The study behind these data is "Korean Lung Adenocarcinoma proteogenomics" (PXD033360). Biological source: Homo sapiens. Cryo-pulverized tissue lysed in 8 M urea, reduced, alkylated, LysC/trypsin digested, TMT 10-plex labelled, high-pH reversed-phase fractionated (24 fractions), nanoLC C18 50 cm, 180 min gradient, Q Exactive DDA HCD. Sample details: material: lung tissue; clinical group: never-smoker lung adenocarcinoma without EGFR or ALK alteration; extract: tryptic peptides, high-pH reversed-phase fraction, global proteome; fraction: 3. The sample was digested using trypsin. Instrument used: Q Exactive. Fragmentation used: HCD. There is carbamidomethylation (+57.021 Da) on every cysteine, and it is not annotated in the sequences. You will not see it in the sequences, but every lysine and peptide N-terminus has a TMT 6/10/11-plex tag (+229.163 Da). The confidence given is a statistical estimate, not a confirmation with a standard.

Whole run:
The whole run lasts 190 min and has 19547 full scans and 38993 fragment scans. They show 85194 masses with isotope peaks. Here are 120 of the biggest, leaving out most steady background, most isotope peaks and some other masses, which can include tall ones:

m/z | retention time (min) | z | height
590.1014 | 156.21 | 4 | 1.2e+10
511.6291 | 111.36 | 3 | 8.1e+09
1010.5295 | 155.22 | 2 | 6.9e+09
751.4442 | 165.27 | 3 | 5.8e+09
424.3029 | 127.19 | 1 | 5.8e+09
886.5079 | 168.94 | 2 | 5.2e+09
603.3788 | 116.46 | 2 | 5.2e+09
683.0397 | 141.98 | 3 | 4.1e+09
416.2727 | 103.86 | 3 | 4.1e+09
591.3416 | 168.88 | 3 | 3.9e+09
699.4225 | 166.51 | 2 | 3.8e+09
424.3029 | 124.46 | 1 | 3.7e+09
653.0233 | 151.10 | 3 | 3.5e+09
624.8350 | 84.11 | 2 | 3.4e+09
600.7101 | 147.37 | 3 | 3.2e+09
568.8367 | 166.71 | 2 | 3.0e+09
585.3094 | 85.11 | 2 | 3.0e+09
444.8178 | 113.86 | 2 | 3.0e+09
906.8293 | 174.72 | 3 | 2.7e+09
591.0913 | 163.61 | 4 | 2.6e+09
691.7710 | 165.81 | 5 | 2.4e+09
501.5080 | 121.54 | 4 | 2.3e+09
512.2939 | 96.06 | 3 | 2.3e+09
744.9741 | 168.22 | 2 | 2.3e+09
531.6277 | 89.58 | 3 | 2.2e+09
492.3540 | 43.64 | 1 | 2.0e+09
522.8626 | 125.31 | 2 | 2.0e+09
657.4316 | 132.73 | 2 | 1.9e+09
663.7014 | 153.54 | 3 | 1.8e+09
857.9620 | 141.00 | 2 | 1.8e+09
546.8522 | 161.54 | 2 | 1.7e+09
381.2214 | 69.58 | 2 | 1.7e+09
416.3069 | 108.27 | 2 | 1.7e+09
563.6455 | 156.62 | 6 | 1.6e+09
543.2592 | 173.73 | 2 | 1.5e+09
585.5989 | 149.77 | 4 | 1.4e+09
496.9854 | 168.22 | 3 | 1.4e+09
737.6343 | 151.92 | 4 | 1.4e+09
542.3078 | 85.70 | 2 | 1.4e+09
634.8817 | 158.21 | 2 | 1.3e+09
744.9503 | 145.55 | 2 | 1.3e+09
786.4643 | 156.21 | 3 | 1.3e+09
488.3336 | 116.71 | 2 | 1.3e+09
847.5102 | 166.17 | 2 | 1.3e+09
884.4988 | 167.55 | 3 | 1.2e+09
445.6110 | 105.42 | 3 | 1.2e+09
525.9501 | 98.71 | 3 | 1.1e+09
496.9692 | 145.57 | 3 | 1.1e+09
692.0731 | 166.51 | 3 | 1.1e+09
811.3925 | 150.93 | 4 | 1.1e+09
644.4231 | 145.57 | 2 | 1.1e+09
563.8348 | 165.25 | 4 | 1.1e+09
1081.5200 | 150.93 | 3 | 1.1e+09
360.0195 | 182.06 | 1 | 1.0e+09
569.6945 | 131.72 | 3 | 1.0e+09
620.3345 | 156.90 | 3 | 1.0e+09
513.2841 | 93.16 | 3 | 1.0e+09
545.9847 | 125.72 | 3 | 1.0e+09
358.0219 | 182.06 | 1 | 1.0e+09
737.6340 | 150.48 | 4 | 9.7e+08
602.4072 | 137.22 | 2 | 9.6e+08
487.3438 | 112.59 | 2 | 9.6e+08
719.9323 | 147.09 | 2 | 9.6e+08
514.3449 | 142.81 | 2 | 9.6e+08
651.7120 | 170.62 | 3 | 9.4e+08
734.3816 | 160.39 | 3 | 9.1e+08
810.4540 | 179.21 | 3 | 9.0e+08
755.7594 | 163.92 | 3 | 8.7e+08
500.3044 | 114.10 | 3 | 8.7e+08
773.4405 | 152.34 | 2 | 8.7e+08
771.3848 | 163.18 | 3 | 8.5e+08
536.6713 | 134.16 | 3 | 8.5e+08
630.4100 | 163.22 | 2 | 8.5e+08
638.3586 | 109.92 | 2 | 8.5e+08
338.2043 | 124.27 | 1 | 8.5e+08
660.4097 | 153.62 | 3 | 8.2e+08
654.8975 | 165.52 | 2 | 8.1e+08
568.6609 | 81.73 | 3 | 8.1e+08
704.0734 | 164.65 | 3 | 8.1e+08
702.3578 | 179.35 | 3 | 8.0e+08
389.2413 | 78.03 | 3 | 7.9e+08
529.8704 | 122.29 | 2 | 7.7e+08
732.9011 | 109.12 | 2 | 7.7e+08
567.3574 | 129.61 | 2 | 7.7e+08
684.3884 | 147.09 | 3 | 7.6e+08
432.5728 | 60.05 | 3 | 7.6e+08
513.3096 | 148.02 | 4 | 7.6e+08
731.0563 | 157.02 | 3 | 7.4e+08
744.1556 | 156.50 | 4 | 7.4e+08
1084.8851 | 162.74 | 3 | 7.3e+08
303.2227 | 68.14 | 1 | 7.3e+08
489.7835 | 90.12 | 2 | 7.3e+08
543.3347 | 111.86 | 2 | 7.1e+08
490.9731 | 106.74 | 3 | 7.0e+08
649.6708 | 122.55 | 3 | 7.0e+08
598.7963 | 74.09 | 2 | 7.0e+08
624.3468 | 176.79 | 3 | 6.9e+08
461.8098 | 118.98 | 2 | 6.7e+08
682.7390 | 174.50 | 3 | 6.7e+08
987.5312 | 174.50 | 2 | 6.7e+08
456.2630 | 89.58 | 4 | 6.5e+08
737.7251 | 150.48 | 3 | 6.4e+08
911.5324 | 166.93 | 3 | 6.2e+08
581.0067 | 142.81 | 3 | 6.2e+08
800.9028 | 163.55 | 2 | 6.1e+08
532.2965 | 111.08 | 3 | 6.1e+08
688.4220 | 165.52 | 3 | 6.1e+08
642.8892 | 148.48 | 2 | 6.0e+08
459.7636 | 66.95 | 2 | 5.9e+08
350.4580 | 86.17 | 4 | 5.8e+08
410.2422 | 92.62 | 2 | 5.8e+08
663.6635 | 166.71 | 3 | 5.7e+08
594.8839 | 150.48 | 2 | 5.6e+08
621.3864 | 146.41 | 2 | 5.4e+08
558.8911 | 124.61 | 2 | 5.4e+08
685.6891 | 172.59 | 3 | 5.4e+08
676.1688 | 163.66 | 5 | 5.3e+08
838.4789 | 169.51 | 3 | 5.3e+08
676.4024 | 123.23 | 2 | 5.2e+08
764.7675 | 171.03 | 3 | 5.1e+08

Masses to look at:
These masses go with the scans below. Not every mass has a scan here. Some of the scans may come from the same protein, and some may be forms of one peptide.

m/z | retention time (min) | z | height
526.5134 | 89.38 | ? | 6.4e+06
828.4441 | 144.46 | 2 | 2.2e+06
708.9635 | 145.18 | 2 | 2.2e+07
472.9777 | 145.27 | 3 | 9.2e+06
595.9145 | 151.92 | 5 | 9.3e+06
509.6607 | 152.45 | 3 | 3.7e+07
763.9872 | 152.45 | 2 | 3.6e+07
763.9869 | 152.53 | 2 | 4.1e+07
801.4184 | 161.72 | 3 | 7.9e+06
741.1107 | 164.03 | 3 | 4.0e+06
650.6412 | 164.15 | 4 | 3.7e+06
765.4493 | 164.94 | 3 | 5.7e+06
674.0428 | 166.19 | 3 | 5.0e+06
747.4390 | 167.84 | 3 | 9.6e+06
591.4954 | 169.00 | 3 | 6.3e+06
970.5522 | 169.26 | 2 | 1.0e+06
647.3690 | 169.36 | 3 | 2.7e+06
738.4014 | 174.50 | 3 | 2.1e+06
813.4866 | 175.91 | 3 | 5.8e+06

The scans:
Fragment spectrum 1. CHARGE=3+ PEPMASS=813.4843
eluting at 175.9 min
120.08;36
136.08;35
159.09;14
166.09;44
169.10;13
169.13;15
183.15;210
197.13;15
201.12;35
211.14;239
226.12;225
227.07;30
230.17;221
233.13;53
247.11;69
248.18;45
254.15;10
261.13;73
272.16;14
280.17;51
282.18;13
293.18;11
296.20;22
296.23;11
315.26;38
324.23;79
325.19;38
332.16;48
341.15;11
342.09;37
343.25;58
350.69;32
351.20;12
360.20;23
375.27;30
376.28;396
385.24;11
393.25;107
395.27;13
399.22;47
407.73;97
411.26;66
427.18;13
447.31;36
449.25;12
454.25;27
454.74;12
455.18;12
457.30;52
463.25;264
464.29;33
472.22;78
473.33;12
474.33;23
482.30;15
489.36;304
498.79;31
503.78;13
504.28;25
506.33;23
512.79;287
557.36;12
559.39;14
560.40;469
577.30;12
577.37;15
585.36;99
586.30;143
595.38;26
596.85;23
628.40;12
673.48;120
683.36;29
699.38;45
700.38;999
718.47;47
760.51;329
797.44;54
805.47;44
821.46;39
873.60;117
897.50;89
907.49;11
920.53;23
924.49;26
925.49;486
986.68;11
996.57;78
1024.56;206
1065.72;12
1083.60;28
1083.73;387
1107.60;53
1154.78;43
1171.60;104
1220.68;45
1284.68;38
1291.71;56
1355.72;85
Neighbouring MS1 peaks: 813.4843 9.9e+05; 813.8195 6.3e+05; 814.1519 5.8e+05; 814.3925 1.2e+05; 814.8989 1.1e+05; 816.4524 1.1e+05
Call: INQDPQVM[Oxidation]LAPLISIALK - firm
Protein: Phosphoglucomutase-1 (PGM1, P36871)
Peak annotations: 169.10 -> int(AP), 183.15 -> int(PL-CO), 201.12 -> int(IS), 211.14 -> int(PL), 226.12 -> int(PQ), 230.17 -> whole tag, 233.13 -> int(M[Oxidation]L-CO), 247.11 -> int(VM[Oxidation]), 254.15 -> int(SIA-H2O), 261.13 -> int(M[Oxidation]L), 272.16 -> int(SIA), 282.18 -> int(LAP), 315.26 -> a(1), 324.23 -> int(PLI), 325.19 -> int(PQV), 332.16 -> int(M[Oxidation]LA), 341.15 -> int(QDP), 343.25 -> b(1), 360.20 -> int(VM[Oxidation]L), 376.28 -> y(1), 385.24 -> int(ISIA), 395.27 -> int(LAPL), 411.26 -> int(PLIS), 457.30 -> b(2), 472.22 -> int(PQVM[Oxidation]), 489.36 -> y(2), 557.36 -> a(3), 560.40 -> y(3), 585.36 -> b(3), 595.38 -> int(PLISIA), 673.48 -> y(4), 683.36 -> b(4)-NH3, 700.38 -> b(4), 760.51 -> y(5), 797.44 -> b(5), 873.60 -> y(6), 897.50 -> a(6), 907.49 -> b(6)-H2O, 925.49 -> b(6), 986.68 -> y(7), 996.57 -> a(7), 1024.56 -> b(7), 1065.72 -> y(8)-H2O, 1083.73 -> y(8), 1107.60 -> b(8)-CH4SO, 1154.78 -> y(9), 1171.60 -> b(8), 1220.68 -> b(9)-CH4SO, 1284.68 -> b(9), 1291.71 -> b(10)-CH4SO, 1355.72 -> b(10)

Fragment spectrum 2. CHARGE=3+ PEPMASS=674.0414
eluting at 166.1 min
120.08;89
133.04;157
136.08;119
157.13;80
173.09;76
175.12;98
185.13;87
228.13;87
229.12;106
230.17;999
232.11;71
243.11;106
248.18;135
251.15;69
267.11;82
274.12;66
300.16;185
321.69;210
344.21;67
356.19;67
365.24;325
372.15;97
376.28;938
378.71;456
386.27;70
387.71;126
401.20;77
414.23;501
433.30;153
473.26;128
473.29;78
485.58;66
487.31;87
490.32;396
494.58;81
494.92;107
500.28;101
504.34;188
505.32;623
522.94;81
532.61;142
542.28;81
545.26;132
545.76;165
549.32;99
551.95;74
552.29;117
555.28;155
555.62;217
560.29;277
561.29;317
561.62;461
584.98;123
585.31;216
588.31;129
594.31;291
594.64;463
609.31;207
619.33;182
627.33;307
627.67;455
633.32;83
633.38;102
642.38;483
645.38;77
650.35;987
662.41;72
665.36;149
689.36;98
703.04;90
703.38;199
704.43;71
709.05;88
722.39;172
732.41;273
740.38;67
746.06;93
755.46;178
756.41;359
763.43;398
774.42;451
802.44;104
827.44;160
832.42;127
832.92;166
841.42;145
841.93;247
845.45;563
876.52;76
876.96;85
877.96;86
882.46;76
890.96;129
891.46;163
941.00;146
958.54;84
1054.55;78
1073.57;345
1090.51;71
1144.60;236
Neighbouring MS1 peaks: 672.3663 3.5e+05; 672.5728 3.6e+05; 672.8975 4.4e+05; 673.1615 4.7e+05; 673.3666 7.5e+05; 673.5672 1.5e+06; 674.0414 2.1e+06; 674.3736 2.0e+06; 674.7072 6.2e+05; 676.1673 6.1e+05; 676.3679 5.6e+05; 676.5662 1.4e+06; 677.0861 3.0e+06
Call: NESLTALDALICNK - firm
Protein: Plexin-C1 (PLXNC1, O60486)
Peak annotations: 133.04 -> Imm-C(cam), 230.17 -> whole tag, 300.16 -> int(ALD), 344.21 -> b(1), 376.28 -> y(1), 401.20 -> int(TALD), 473.26 -> b(2), 473.29 -> y(2)-NH3, 490.32 -> y(2), 542.28 -> b(3)-H2O, 560.29 -> b(3), 633.32 -> y(3)-NH3, 650.35 -> y(3), 756.41 -> b(5)-H2O, 763.43 -> y(4), 774.42 -> b(5), 827.44 -> b(6)-H2O, 845.45 -> b(6), 876.52 -> y(5), 958.54 -> b(7), 1073.57 -> b(8), 1144.60 -> b(9)

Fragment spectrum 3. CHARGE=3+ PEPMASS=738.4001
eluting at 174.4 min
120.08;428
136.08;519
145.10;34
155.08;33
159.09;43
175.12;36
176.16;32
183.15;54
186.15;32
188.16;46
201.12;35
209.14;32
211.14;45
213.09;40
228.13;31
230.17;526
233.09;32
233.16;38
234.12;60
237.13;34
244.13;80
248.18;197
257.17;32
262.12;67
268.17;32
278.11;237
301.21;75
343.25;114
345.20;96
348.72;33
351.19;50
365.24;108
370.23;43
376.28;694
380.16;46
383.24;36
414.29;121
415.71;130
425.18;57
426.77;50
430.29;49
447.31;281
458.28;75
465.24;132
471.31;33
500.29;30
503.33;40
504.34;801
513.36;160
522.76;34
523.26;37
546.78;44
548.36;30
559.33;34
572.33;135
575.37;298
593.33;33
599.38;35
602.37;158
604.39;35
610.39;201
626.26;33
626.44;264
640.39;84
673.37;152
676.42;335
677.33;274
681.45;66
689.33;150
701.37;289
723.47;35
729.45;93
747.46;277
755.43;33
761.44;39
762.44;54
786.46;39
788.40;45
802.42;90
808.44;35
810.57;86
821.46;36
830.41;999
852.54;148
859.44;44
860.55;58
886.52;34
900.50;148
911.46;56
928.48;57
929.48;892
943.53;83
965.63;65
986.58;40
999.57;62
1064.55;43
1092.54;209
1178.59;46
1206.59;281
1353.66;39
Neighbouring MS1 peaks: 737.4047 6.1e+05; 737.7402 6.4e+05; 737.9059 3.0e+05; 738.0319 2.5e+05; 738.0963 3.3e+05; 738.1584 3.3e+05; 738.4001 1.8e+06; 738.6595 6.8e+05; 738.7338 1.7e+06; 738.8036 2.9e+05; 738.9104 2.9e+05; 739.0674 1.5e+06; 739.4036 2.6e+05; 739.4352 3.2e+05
Call: DINQ[Deamidated]EVYNFLATAGAK - good
Protein: Aconitate hydratase, mitochondrial (ACO2, Q99798)
Peak annotations: 120.08 -> Imm-F, 136.08 -> Imm-Y, 228.13 -> int(IN), 230.17 -> whole tag, 234.12 -> int(NF-CO), 244.13 -> int(ATA), 262.12 -> int(NF), 278.11 -> int(YN), 345.20 -> b(1), 376.28 -> y(1), 425.18 -> int(YNF), 430.29 -> a(2), 447.31 -> y(2), 458.28 -> b(2), 504.34 -> y(3), 572.33 -> b(3), 575.37 -> y(4), 673.37 -> a(4), 676.42 -> y(5), 701.37 -> b(4), 729.45 -> y(6)-H2O, 747.46 -> y(6), 802.42 -> a(5), 830.41 -> b(5), 860.55 -> y(7), 911.46 -> b(6)-H2O, 929.48 -> b(6), 1064.55 -> a(7), 1092.54 -> b(7), 1178.59 -> a(8), 1206.59 -> b(8), 1353.66 -> b(9)

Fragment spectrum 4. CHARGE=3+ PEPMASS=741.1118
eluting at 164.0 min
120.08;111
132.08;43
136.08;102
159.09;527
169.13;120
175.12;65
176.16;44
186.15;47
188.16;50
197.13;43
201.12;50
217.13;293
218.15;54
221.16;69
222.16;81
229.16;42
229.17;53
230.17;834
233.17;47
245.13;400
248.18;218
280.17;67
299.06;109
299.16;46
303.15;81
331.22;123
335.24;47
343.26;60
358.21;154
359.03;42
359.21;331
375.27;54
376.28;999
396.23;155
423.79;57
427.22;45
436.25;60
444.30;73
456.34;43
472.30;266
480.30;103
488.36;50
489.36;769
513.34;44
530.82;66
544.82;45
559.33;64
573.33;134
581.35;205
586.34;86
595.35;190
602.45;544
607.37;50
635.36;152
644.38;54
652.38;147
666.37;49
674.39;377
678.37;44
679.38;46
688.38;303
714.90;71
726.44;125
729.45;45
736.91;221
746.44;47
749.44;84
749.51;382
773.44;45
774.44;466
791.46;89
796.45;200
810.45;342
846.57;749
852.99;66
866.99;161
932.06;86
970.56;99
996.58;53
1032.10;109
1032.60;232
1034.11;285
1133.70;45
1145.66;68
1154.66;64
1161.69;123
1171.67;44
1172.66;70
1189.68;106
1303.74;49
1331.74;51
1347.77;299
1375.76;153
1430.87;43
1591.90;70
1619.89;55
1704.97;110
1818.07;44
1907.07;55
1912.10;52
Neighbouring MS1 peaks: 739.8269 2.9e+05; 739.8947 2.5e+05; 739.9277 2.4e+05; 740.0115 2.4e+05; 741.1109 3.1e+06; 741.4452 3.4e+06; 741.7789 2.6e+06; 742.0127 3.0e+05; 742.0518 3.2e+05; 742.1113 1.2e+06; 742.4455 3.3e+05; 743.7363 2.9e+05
Call: EIYRPVTTWPFIIK - firm
Protein: DBH-like monooxygenase protein 1 (MOXD1, Q6UVY6)
Peak annotations: 120.08 -> Imm-F, 136.08 -> Imm-Y, 159.09 -> Imm-W, 169.13 -> int(PV-CO), 197.13 -> int(PV), 201.12 -> int(VT), 217.13 -> int(PF-CO), 230.17 -> whole tag, 245.13 -> int(PF), 331.22 -> a(1), 358.21 -> int(PFI), 359.21 -> b(1), 376.28 -> y(1), 396.23 -> b(4)^2+, 423.79 -> y(5)^2+, 436.25 -> b(5)-NH3^2+, 444.30 -> a(2), 472.30 -> b(2), 489.36 -> y(2), 544.82 -> b(7)^2+, 586.34 -> b(8)-H2O^2+, 595.35 -> b(8)^2+, 602.45 -> y(3), 607.37 -> a(3), 635.36 -> b(3), 679.38 -> b(9)-H2O^2+, 688.38 -> b(9)^2+, 736.91 -> b(10)^2+, 749.51 -> y(4), 774.44 -> b(4)-NH3, 791.46 -> b(4), 810.45 -> b(11)^2+, 846.57 -> y(5), 866.99 -> b(12)^2+, 932.06 -> y(13)^2+, 970.56 -> b(6)-NH3, 1133.70 -> y(7), 1161.69 -> a(8), 1171.67 -> b(8)-H2O, 1172.66 -> b(8)-NH3, 1189.68 -> b(8), 1347.77 -> a(9), 1375.76 -> b(9), 1430.87 -> y(10), 1591.90 -> a(11), 1619.89 -> b(11)

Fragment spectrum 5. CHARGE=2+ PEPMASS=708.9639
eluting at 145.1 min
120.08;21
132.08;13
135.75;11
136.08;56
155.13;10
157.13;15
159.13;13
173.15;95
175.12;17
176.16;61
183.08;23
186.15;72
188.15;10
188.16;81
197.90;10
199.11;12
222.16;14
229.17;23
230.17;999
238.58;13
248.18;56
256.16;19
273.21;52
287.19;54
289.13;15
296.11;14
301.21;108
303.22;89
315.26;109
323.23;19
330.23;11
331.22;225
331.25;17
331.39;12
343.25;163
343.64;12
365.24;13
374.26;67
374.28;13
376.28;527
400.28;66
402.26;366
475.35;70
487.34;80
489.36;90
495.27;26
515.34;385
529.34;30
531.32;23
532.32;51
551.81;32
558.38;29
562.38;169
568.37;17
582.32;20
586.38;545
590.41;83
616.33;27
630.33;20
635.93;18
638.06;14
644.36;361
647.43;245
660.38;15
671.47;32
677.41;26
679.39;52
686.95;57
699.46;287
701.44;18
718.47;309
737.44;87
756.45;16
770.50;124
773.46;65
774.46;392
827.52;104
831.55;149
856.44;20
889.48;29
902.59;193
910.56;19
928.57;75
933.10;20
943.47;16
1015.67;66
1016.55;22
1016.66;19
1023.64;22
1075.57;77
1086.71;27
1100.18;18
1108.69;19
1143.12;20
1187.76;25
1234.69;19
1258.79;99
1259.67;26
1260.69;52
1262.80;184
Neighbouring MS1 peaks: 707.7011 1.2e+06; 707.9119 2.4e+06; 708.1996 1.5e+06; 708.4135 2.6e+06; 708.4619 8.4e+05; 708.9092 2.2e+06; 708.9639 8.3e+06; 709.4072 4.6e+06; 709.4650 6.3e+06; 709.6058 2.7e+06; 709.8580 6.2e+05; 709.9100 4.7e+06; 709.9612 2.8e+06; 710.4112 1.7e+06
Call: TALAIAGTLK - firm
Protein: Aconitate hydratase, mitochondrial (ACO2, Q99798)
Peak annotations: 230.17 -> whole tag, 256.16 -> int(ALA), 303.22 -> a(1), 331.22 -> b(1), 374.26 -> a(2), 376.28 -> y(1), 402.26 -> b(2), 487.34 -> a(3), 489.36 -> y(2), 515.34 -> b(3), 558.38 -> a(4), 568.37 -> b(4)-H2O, 586.38 -> b(4), 590.41 -> y(3), 647.43 -> y(4), 671.47 -> a(5), 699.46 -> b(5), 701.44 -> y(5)-NH3, 718.47 -> y(5), 770.50 -> b(6), 827.52 -> b(7), 831.55 -> y(6), 902.59 -> y(7), 910.56 -> b(8)-H2O, 928.57 -> b(8), 1015.67 -> y(8), 1023.64 -> b(9)-H2O, 1086.71 -> y(9)

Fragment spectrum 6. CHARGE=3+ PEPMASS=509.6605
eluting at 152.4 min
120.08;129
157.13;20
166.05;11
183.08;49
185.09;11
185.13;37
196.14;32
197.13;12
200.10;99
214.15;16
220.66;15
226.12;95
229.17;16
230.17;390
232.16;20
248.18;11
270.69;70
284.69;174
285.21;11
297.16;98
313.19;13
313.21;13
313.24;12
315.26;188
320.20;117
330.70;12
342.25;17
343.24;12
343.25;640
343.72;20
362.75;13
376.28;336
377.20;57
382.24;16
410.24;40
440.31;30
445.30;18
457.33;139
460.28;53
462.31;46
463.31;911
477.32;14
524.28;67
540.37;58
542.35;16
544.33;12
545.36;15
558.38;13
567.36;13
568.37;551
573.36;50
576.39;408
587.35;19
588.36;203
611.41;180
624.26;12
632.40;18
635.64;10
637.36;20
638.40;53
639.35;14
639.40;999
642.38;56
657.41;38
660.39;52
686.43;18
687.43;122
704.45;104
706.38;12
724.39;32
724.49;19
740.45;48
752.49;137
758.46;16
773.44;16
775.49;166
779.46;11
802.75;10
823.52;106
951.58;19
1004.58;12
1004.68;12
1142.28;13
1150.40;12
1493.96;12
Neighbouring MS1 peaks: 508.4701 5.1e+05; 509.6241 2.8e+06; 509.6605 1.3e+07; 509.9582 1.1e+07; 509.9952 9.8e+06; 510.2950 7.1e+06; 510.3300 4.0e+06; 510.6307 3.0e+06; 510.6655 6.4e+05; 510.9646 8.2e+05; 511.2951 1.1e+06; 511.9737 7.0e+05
Call: IPQAIAQLSK - firm
Protein: NADH dehydrogenase [ubiquinone] 1 alpha subcomplex subunit 9, mitochondrial (NDUFA9, Q16795)
Peak annotations: 157.13 -> int(AI-CO), 185.13 -> int(AI), 200.10 -> int(QA), 226.12 -> int(PQ), 230.17 -> whole tag, 232.16 -> y(2)^2+, 297.16 -> int(PQA), 313.19 -> int(QAI), 315.26 -> a(1), 343.25 -> b(1), 343.72 -> y(4)-H2O^2+, 376.28 -> y(1), 410.24 -> int(PQAI), 440.31 -> b(2), 445.30 -> y(2)-H2O, 463.31 -> y(2), 540.37 -> a(3), 558.38 -> y(3)-H2O, 568.37 -> b(3), 576.39 -> y(3), 611.41 -> a(4), 639.40 -> b(4), 686.43 -> y(4)-H2O, 687.43 -> y(4)-NH3, 704.45 -> y(4), 724.49 -> a(5), 752.49 -> b(5), 758.46 -> y(5)-NH3, 775.49 -> y(5), 823.52 -> b(6), 951.58 -> b(7)

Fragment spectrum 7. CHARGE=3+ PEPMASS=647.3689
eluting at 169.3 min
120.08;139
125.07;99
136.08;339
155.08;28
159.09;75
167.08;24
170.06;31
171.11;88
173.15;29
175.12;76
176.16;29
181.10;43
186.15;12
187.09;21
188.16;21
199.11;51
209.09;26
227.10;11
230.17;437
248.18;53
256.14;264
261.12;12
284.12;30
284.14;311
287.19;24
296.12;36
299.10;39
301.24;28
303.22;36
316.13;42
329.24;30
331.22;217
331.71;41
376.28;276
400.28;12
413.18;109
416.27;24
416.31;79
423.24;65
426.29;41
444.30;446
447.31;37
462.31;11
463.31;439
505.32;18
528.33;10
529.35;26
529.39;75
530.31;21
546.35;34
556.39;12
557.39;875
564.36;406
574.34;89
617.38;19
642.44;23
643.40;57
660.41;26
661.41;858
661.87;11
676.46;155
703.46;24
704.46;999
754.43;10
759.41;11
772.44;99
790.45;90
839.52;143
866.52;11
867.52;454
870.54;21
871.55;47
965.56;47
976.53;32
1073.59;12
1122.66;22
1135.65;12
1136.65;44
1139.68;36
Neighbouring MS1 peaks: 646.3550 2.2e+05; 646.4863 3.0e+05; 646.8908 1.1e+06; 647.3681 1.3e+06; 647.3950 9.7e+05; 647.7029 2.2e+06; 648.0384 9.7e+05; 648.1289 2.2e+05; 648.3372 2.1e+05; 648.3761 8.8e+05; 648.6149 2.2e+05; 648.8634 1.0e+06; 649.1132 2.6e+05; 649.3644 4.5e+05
Call: TILFYPWEPTSK - firm
Protein: Beta-mannosidase (MANBA, O00462)
Peak annotations: 120.08 -> Imm-F, 136.08 -> Imm-Y, 159.09 -> Imm-W, 171.11 -> int(PT-CO), 181.10 -> int(PT-H2O), 199.11 -> int(PT), 209.09 -> int(EP-H2O), 227.10 -> int(EP), 230.17 -> whole tag, 256.14 -> int(PW-CO), 261.12 -> int(YP), 284.14 -> int(PW), 303.22 -> a(1), 316.13 -> int(WE), 331.22 -> b(1), 376.28 -> y(1), 413.18 -> int(PWE), 416.31 -> a(2), 426.29 -> b(2)-H2O, 444.30 -> b(2), 463.31 -> y(2), 529.39 -> a(3), 546.35 -> y(3)-H2O, 557.39 -> b(3), 564.36 -> y(3), 643.40 -> y(4)-H2O, 661.41 -> y(4), 676.46 -> a(4), 704.46 -> b(4), 772.44 -> y(5)-H2O, 790.45 -> y(5), 839.52 -> a(5), 867.52 -> b(5), 976.53 -> y(6), 1073.59 -> y(7)

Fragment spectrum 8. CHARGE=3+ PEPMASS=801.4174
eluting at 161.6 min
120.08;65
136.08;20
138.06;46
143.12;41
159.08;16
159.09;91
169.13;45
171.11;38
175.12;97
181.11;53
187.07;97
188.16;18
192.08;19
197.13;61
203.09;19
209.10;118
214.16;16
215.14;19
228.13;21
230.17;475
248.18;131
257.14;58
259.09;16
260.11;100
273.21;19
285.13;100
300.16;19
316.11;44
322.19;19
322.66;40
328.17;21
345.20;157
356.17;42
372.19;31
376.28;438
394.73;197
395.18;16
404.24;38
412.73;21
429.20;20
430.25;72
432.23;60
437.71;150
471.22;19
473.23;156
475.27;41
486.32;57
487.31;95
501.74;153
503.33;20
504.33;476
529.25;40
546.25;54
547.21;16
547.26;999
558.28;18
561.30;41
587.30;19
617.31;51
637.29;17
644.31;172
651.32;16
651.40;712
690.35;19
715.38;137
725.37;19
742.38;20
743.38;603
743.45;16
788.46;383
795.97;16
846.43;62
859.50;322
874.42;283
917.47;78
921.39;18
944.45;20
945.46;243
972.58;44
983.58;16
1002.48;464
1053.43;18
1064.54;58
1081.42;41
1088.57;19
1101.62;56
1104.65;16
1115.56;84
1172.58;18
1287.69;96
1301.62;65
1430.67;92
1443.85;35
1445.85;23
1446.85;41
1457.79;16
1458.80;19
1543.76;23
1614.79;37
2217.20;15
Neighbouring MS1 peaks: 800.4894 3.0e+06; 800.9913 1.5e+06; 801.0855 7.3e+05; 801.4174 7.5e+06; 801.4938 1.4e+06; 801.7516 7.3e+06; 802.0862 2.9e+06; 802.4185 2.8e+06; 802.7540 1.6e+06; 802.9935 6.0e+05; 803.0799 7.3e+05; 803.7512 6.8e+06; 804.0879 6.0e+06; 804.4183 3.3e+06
Call: DSDPVMAGIGEEIAHFQK - firm
Protein: Nuclear pore complex protein Nup214 (NUP214, P35658)
Peak annotations: 120.08 -> Imm-F, 143.12 -> int(GI-CO), 159.08 -> int(GE-CO), 169.13 -> int(PV-CO), 171.11 -> int(GI), 181.11 -> int(AH-CO), 187.07 -> int(GE), 197.13 -> int(PV), 203.09 -> int(MA), 209.10 -> int(AH), 228.13 -> int(GIG), 230.17 -> whole tag, 257.14 -> int(HF-CO), 259.09 -> int(EE), 260.11 -> int(MAG), 285.13 -> int(HF), 300.16 -> int(IGE), 316.11 -> int(GEE), 322.19 -> int(IAH), 328.17 -> int(PVM), 345.20 -> b(1), 356.17 -> int(AHF), 376.28 -> y(1), 394.73 -> y(4)^2+, 404.24 -> a(2), 429.20 -> int(IGEE), 430.25 -> y(5)^2+, 432.23 -> b(2), 486.32 -> y(2)-H2O, 487.31 -> y(2)-NH3, 504.33 -> y(2), 529.25 -> b(3)-H2O, 547.26 -> b(3), 644.31 -> b(4), 651.40 -> y(3), 715.38 -> a(5), 725.37 -> b(5)-H2O, 743.38 -> b(5), 788.46 -> y(4), 846.43 -> a(6), 859.50 -> y(5), 874.42 -> b(6), 917.47 -> a(7), 945.46 -> b(7), 972.58 -> y(6), 1002.48 -> b(8), 1101.62 -> y(7), 1115.56 -> b(9), 1172.58 -> b(10), 1287.69 -> y(9), 1301.62 -> b(11), 1430.67 -> b(12), 1457.79 -> y(11), 1458.80 -> y(11) iso1, 1543.76 -> b(13), 1614.79 -> b(14)

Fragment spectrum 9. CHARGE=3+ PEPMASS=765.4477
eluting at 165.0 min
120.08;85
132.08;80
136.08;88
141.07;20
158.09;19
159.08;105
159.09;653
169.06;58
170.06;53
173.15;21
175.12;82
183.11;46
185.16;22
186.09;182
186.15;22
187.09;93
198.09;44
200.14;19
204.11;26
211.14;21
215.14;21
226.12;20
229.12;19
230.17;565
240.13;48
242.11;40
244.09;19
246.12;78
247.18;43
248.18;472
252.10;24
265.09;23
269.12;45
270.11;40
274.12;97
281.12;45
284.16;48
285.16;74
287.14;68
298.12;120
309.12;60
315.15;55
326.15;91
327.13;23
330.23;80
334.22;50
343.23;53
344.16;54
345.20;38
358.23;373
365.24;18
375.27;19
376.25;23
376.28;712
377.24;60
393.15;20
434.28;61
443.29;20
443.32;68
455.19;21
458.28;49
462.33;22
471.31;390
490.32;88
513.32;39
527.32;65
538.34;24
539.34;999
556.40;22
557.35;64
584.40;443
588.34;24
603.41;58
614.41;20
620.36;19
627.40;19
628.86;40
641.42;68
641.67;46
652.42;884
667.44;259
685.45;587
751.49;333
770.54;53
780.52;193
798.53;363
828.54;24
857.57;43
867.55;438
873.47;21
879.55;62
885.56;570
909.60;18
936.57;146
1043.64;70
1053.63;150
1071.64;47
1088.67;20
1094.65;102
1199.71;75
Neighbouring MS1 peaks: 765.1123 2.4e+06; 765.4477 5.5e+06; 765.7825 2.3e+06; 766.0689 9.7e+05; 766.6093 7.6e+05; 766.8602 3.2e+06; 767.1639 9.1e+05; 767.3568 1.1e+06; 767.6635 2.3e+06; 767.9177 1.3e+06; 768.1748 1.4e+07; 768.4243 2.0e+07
Call: QILTLSWQGTGQVIYK at M+1 - firm
Protein: Olfactomedin-like protein 1 (OLFML1, Q6UWY5)
Peak annotations: 136.08 -> Imm-Y, 141.07 -> int(GT-H2O), 158.09 -> int(QG-CO), 159.08 -> int(GT), 159.09 -> Imm-W, 186.09 -> int(QG), 215.14 -> int(LT), 230.17 -> whole tag, 246.12 -> int(SW-CO), 269.12 -> int(QGT-H2O), 274.12 -> int(SW), 285.16 -> int(GQV), 287.14 -> int(QGT), 315.15 -> int(WQ), 330.23 -> a(1), 344.16 -> int(QGTG), 358.23 -> b(1), 376.25 -> y(4)^2+, 376.28 -> y(1), 443.32 -> a(2), 471.31 -> b(2), 539.34 -> y(2), 556.40 -> a(3), 584.40 -> b(3), 652.42 -> y(3), 667.44 -> b(4)-H2O, 685.45 -> b(4), 751.49 -> y(4), 770.54 -> a(5), 780.52 -> b(5)-H2O, 798.53 -> b(5), 857.57 -> a(6), 867.55 -> b(6)-H2O, 879.55 -> y(5), 885.56 -> b(6), 936.57 -> y(6), 1043.64 -> a(7), 1053.63 -> b(7)-H2O, 1071.64 -> b(7), 1094.65 -> y(8), 1199.71 -> b(8)

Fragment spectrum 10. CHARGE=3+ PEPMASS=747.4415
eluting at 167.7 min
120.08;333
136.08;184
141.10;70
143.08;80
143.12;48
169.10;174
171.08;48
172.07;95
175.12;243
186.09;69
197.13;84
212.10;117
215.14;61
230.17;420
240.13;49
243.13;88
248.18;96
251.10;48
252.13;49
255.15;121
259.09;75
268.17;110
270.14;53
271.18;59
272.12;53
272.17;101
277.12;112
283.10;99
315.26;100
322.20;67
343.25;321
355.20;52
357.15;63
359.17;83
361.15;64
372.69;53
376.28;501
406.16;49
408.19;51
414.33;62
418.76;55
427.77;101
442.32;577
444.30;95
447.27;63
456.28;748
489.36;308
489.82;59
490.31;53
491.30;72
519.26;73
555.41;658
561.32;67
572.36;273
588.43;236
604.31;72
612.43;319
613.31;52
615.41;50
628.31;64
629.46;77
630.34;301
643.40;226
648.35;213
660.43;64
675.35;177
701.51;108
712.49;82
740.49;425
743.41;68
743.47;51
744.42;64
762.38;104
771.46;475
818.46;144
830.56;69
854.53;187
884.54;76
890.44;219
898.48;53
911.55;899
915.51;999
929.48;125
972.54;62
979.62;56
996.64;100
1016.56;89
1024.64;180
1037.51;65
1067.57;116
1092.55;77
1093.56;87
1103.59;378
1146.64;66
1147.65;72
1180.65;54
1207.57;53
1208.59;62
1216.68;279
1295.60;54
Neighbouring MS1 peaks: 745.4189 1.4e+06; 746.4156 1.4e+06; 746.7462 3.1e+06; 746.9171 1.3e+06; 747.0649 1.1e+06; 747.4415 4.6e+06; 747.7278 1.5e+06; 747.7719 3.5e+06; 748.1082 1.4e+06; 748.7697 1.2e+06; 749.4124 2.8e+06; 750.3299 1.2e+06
Call: LVIGQNGILSTPAVSCIIR - firm
Protein: Phosphoglucomutase-1 (PGM1, P36871)
Peak annotations: 141.10 -> int(PA-CO), 169.10 -> int(PA), 172.07 -> int(NG), 175.12 -> y(1), 186.09 -> int(GQ), 230.17 -> whole tag, 252.13 -> int(TPA-H2O), 268.17 -> int(PAV), 270.14 -> int(TPA), 271.18 -> y(2)-NH3, 315.26 -> a(1), 343.25 -> b(1), 355.20 -> int(PAVS), 357.15 -> int(GQNG), 361.15 -> int(SCI), 414.33 -> a(2), 442.32 -> b(2), 555.41 -> b(3), 561.32 -> y(4), 612.43 -> b(4), 628.31 -> int(PAVSCI), 630.34 -> y(5)-H2O, 648.35 -> y(5), 712.49 -> a(5), 740.49 -> b(5), 818.46 -> y(7), 854.53 -> b(6), 898.48 -> y(8)-NH3, 911.55 -> b(7), 915.51 -> y(8), 996.64 -> a(8), 1016.56 -> y(9), 1024.64 -> b(8), 1103.59 -> y(10), 1216.68 -> y(11)
Probable co-eluting peptide: EASSASQFEELEIVLK, 3+, precursor 746.75. Ions: 376.28 -> y(1), 489.36 -> y(2), 588.43 -> y(3), 604.31 -> b(4), 675.35 -> b(5), 701.51 -> y(4), 762.38 -> b(6), 830.56 -> y(5), 890.44 -> b(7), 1037.51 -> b(8), 1295.60 -> b(10)

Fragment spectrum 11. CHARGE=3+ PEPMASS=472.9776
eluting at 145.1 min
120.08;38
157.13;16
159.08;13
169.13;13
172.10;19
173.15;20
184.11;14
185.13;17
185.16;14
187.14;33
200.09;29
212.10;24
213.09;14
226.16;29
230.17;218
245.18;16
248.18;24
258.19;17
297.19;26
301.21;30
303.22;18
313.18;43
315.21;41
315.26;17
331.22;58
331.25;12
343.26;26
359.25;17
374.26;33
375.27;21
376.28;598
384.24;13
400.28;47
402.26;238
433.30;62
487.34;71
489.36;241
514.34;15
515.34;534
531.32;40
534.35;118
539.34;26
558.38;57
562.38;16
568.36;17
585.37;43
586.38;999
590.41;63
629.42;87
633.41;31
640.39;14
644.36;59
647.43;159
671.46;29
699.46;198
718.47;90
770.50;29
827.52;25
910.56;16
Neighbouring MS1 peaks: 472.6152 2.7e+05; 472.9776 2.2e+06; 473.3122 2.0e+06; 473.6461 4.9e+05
Same neutral mass as scan 5, at another charge and at about the same time. The peaks in common include scan 5's b(5), b(6), b(7), y(1), y(2), y(3), y(4) and y(5).
Call: TALAIAGTLK - firm
Protein: Aconitate hydratase, mitochondrial (ACO2, Q99798)
Peak annotations: 157.13 -> int(AL-CO), 159.08 -> int(GT), 185.13 -> int(AL), 230.17 -> whole tag, 245.18 -> y(2)^2+, 303.22 -> a(1), 315.21 -> y(4)-H2O^2+, 331.22 -> b(1), 359.25 -> y(1)-NH3, 374.26 -> a(2), 376.28 -> y(1), 384.24 -> b(2)-H2O, 402.26 -> b(2), 487.34 -> a(3), 489.36 -> y(2), 515.34 -> b(3), 558.38 -> a(4), 568.36 -> b(4)-H2O, 586.38 -> b(4), 590.41 -> y(3), 629.42 -> y(4)-H2O, 647.43 -> y(4), 671.46 -> a(5), 699.46 -> b(5), 718.47 -> y(5), 770.50 -> b(6), 827.52 -> b(7), 910.56 -> b(8)-H2O

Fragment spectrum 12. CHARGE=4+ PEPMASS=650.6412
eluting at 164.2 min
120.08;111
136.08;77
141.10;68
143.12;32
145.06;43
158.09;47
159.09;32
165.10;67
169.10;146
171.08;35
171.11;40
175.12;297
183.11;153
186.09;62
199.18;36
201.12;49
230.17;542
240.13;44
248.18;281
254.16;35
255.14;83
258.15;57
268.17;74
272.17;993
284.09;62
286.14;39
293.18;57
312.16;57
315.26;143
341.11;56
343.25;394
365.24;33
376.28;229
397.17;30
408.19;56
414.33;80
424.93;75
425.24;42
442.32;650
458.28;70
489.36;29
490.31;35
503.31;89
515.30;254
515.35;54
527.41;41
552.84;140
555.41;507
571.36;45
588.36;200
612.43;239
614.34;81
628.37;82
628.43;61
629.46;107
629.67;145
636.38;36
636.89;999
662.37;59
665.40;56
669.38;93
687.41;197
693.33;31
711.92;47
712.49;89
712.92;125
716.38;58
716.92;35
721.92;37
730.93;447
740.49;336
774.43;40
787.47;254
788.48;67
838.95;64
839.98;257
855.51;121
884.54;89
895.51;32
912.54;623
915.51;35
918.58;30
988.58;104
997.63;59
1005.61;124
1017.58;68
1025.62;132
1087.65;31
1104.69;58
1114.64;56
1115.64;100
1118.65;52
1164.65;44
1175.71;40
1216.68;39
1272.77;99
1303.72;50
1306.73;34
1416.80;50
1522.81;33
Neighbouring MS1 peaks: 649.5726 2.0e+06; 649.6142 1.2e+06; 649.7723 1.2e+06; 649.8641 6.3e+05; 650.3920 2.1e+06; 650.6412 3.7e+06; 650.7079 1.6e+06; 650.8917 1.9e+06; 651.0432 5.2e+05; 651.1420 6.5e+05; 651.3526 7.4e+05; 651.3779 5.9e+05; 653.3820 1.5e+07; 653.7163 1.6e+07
Call: LVIGQN[Deamidated]GILSTPAVSCIIRK at M+1 - good
Protein: Phosphoglucomutase-1 (PGM1, P36871)
Peak annotations: 141.10 -> int(PA-CO), 143.12 -> int(IG-CO), 158.09 -> int(GQ-CO), 169.10 -> int(PA), 171.11 -> int(IG), 183.11 -> int(LS-H2O), 186.09 -> int(GQ), 201.12 -> int(LS), 230.17 -> whole tag, 240.13 -> int(AVS-H2O), 258.15 -> int(AVS), 268.17 -> int(PAV), 286.14 -> int(N[Deamidated]GI), 315.26 -> a(1), 343.25 -> b(1), 376.28 -> y(1), 414.33 -> a(2), 424.93 -> y(9)^3+, 442.32 -> b(2), 503.31 -> y(6)^2+, 515.35 -> y(2)-NH3, 527.41 -> a(3), 552.84 -> y(7)^2+, 555.41 -> b(3), 588.36 -> y(8)^2+, 612.43 -> b(4), 628.37 -> y(9)-NH3^2+, 628.43 -> y(3)-NH3, 636.89 -> y(9)^2+, 687.41 -> y(10)^2+, 712.49 -> a(5), 721.92 -> y(11)-H2O^2+, 730.93 -> y(11)^2+, 740.49 -> b(5), 787.47 -> y(12)^2+, 855.51 -> b(6), 884.54 -> a(7), 895.51 -> b(7)-NH3, 912.54 -> b(7), 918.58 -> y(5), 988.58 -> y(6)-NH3, 997.63 -> a(8), 1005.61 -> y(6), 1025.62 -> b(8), 1087.65 -> y(7)-NH3, 1175.71 -> y(8), 1272.77 -> y(9)

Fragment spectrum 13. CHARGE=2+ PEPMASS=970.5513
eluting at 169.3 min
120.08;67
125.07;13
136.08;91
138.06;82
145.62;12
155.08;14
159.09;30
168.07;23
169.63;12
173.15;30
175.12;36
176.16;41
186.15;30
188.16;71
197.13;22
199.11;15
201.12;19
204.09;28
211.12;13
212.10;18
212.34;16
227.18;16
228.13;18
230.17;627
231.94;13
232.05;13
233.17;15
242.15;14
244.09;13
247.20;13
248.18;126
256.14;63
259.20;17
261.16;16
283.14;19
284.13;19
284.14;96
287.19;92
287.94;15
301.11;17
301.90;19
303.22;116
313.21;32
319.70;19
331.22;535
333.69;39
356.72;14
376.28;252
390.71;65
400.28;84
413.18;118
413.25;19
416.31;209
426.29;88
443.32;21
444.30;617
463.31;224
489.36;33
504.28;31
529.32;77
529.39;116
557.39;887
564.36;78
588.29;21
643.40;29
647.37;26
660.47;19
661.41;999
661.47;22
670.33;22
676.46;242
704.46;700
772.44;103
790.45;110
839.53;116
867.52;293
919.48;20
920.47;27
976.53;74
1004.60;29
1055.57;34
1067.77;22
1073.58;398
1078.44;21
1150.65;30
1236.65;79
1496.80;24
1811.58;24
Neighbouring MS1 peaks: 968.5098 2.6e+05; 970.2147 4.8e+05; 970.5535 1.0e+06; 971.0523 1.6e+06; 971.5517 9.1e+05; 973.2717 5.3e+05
The same neutral mass as scan 7, at another charge and at about the same time. Recurring here: that scan's b(5), y(1), y(2), y(3), y(4), y(5), y(6) and y(7).
Call: TILFYPWEPTSK - firm
Protein: Beta-mannosidase (MANBA, O00462)
Peak annotations: 120.08 -> Imm-F, 136.08 -> Imm-Y, 159.09 -> Imm-W, 199.11 -> int(PT), 227.18 -> int(IL), 230.17 -> whole tag, 233.17 -> int(LF-CO), 256.14 -> int(PW-CO), 261.16 -> int(LF), 284.14 -> int(PW), 303.22 -> a(1), 331.22 -> b(1), 376.28 -> y(1), 413.18 -> int(PWE), 416.31 -> a(2), 426.29 -> b(2)-H2O, 444.30 -> b(2), 463.31 -> y(2), 529.39 -> a(3), 557.39 -> b(3), 564.36 -> y(3), 643.40 -> y(4)-H2O, 661.41 -> y(4), 676.46 -> a(4), 704.46 -> b(4), 772.44 -> y(5)-H2O, 790.45 -> y(5), 839.53 -> a(5), 867.52 -> b(5), 976.53 -> y(6), 1055.57 -> y(7)-H2O, 1073.58 -> y(7), 1150.65 -> b(7), 1236.65 -> y(8), 1496.80 -> y(10)

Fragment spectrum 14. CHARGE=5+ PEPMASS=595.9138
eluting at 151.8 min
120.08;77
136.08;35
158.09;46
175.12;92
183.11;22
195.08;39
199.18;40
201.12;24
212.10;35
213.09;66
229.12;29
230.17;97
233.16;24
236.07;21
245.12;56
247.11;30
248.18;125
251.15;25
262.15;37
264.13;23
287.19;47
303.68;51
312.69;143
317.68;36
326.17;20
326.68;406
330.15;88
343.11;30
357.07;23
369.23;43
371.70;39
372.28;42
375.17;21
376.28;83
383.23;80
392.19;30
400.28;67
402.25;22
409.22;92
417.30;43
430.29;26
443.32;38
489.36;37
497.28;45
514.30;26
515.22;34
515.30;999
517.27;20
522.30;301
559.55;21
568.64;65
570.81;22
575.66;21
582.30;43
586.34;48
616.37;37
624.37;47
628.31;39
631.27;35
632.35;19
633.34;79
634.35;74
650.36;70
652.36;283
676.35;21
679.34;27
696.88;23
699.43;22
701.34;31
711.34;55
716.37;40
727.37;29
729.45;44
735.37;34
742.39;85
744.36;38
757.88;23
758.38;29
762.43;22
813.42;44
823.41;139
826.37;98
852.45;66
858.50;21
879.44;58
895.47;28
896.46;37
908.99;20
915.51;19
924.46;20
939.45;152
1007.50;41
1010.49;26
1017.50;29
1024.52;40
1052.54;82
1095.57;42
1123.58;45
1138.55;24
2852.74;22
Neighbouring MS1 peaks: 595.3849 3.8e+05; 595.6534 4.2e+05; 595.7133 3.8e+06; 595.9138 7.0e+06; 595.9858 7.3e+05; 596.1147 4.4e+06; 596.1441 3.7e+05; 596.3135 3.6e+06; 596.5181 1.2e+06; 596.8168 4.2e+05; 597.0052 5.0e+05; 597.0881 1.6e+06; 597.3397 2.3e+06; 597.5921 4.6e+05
Call: GLDHLLDENRVPDLAQM[Oxidation]YQLFSR - good
Protein: Cullin-4A (CUL4A, Q13619)
Peak annotations: 120.08 -> Imm-F, 136.08 -> Imm-Y, 158.09 -> y(1)-NH3, 175.12 -> y(1), 201.12 -> int(LD-CO), 213.09 -> int(PD), 229.12 -> int(LD), 230.17 -> whole tag, 245.12 -> y(2)-NH3, 251.15 -> int(HL), 262.15 -> y(2), 287.19 -> b(1), 317.68 -> b(4)-H2O^2+, 326.17 -> int(PDL), 326.68 -> b(4)^2+, 372.28 -> a(2), 383.23 -> b(5)^2+, 392.19 -> y(3)-NH3, 400.28 -> b(2), 409.22 -> y(3), 497.28 -> b(7)^2+, 515.22 -> int(DENR), 515.30 -> b(3), 522.30 -> y(4), 568.64 -> b(13)^3+, 624.37 -> a(4), 628.31 -> y(10)-NH3^2+, 632.35 -> y(5)-H2O, 633.34 -> y(5)-NH3, 634.35 -> b(4)-H2O, 650.36 -> y(5), 652.36 -> b(4), 696.88 -> b(10)^2+, 813.42 -> y(6), 852.45 -> b(13)^2+, 896.46 -> y(7)-CH4SO, 908.99 -> b(14)^2+, 1024.52 -> y(8)-CH4SO

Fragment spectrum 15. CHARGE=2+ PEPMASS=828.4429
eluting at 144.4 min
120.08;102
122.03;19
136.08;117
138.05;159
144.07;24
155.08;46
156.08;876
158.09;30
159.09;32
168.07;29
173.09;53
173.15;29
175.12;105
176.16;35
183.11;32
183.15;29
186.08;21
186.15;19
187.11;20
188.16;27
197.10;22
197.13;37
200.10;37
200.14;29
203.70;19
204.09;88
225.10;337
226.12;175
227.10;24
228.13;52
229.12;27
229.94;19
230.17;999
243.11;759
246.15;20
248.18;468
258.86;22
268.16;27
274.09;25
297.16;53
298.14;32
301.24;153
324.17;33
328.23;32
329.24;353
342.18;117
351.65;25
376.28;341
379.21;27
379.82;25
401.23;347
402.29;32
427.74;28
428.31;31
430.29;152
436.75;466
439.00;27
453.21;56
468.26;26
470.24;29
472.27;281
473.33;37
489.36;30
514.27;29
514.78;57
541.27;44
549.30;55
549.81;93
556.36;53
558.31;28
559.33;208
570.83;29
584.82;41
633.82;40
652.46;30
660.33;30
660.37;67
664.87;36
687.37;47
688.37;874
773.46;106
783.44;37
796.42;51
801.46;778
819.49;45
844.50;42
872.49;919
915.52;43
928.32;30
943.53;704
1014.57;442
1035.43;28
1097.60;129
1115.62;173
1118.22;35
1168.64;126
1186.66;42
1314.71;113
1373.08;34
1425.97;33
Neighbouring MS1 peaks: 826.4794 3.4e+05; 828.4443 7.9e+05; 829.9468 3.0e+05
Call: VTEELAAATAQVSH - firm
Protein: FK506-binding protein 15 (FKBP15, Q5T1M5)
Peak annotations: 155.08 -> int(AT-H2O), 156.08 -> y(1), 173.09 -> int(AT), 187.11 -> int(VS), 200.10 -> int(AQ), 200.14 -> int(QV-CO), 225.10 -> y(2)-H2O, 228.13 -> int(QV), 230.17 -> whole tag, 243.11 -> y(2), 301.24 -> a(1), 324.17 -> y(3)-H2O, 329.24 -> b(1), 342.18 -> y(3), 402.29 -> a(2), 430.29 -> b(2), 453.21 -> y(4)-NH3, 470.24 -> y(4), 541.27 -> y(5), 559.33 -> b(3), 660.37 -> a(4), 688.37 -> b(4), 773.46 -> a(5), 783.44 -> b(5)-H2O, 801.46 -> b(5), 844.50 -> a(6), 872.49 -> b(6), 943.53 -> b(7), 1014.57 -> b(8), 1097.60 -> b(9)-H2O, 1115.62 -> b(9), 1168.64 -> b(10)-H2O, 1186.66 -> b(10), 1314.71 -> b(11)

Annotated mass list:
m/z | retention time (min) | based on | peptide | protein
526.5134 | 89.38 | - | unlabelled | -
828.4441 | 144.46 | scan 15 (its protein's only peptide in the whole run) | VTEELAAATAQVSH | FKBP15 (rests on one peptide)
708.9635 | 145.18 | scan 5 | TALAIAGTLK | ACO2
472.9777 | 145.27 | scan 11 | TALAIAGTLK | ACO2
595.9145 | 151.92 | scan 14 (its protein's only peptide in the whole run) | GLDHLLDENRVPDLAQM[Oxidation]YQLFSR | CUL4A (rests on one peptide)
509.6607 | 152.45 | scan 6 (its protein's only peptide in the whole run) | IPQAIAQLSK | NDUFA9 (rests on one peptide)
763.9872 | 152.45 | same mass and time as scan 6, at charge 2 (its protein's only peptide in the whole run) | IPQAIAQLSK | NDUFA9 (rests on one peptide)
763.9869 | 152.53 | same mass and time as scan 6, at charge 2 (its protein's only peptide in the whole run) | IPQAIAQLSK | NDUFA9 (rests on one peptide)
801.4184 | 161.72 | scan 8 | DSDPVMAGIGEEIAHFQK | NUP214
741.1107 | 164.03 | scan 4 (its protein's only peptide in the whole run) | EIYRPVTTWPFIIK | MOXD1 (rests on one peptide)
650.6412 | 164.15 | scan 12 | LVIGQN[Deamidated]GILSTPAVSCIIRK at M+1 | PGM1
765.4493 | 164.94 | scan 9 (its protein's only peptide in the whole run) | QILTLSWQGTGQVIYK at M+1 | OLFML1 (rests on one peptide)
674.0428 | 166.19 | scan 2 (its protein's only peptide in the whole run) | NESLTALDALICNK | PLXNC1 (rests on one peptide)
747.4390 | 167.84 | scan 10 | LVIGQNGILSTPAVSCIIR | PGM1
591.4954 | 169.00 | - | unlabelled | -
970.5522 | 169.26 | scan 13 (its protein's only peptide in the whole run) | TILFYPWEPTSK | MANBA (rests on one peptide)
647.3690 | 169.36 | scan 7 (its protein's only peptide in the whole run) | TILFYPWEPTSK | MANBA (rests on one peptide)
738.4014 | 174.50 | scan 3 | DINQ[Deamidated]EVYNFLATAGAK | ACO2
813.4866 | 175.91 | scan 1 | INQDPQVM[Oxidation]LAPLISIALK | PGM1

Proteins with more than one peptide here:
- Scans 1, 10 and 12: 3 peptides of Phosphoglucomutase-1 (PGM1, P36871). These scans cover residues 86-105 and 528-545 of its 562 residues.
- Scans 3, 5 and 11: 2 peptides of Aconitate hydratase, mitochondrial (ACO2, Q99798). These scans cover residues 145-160 and 497-506 of its 780 residues.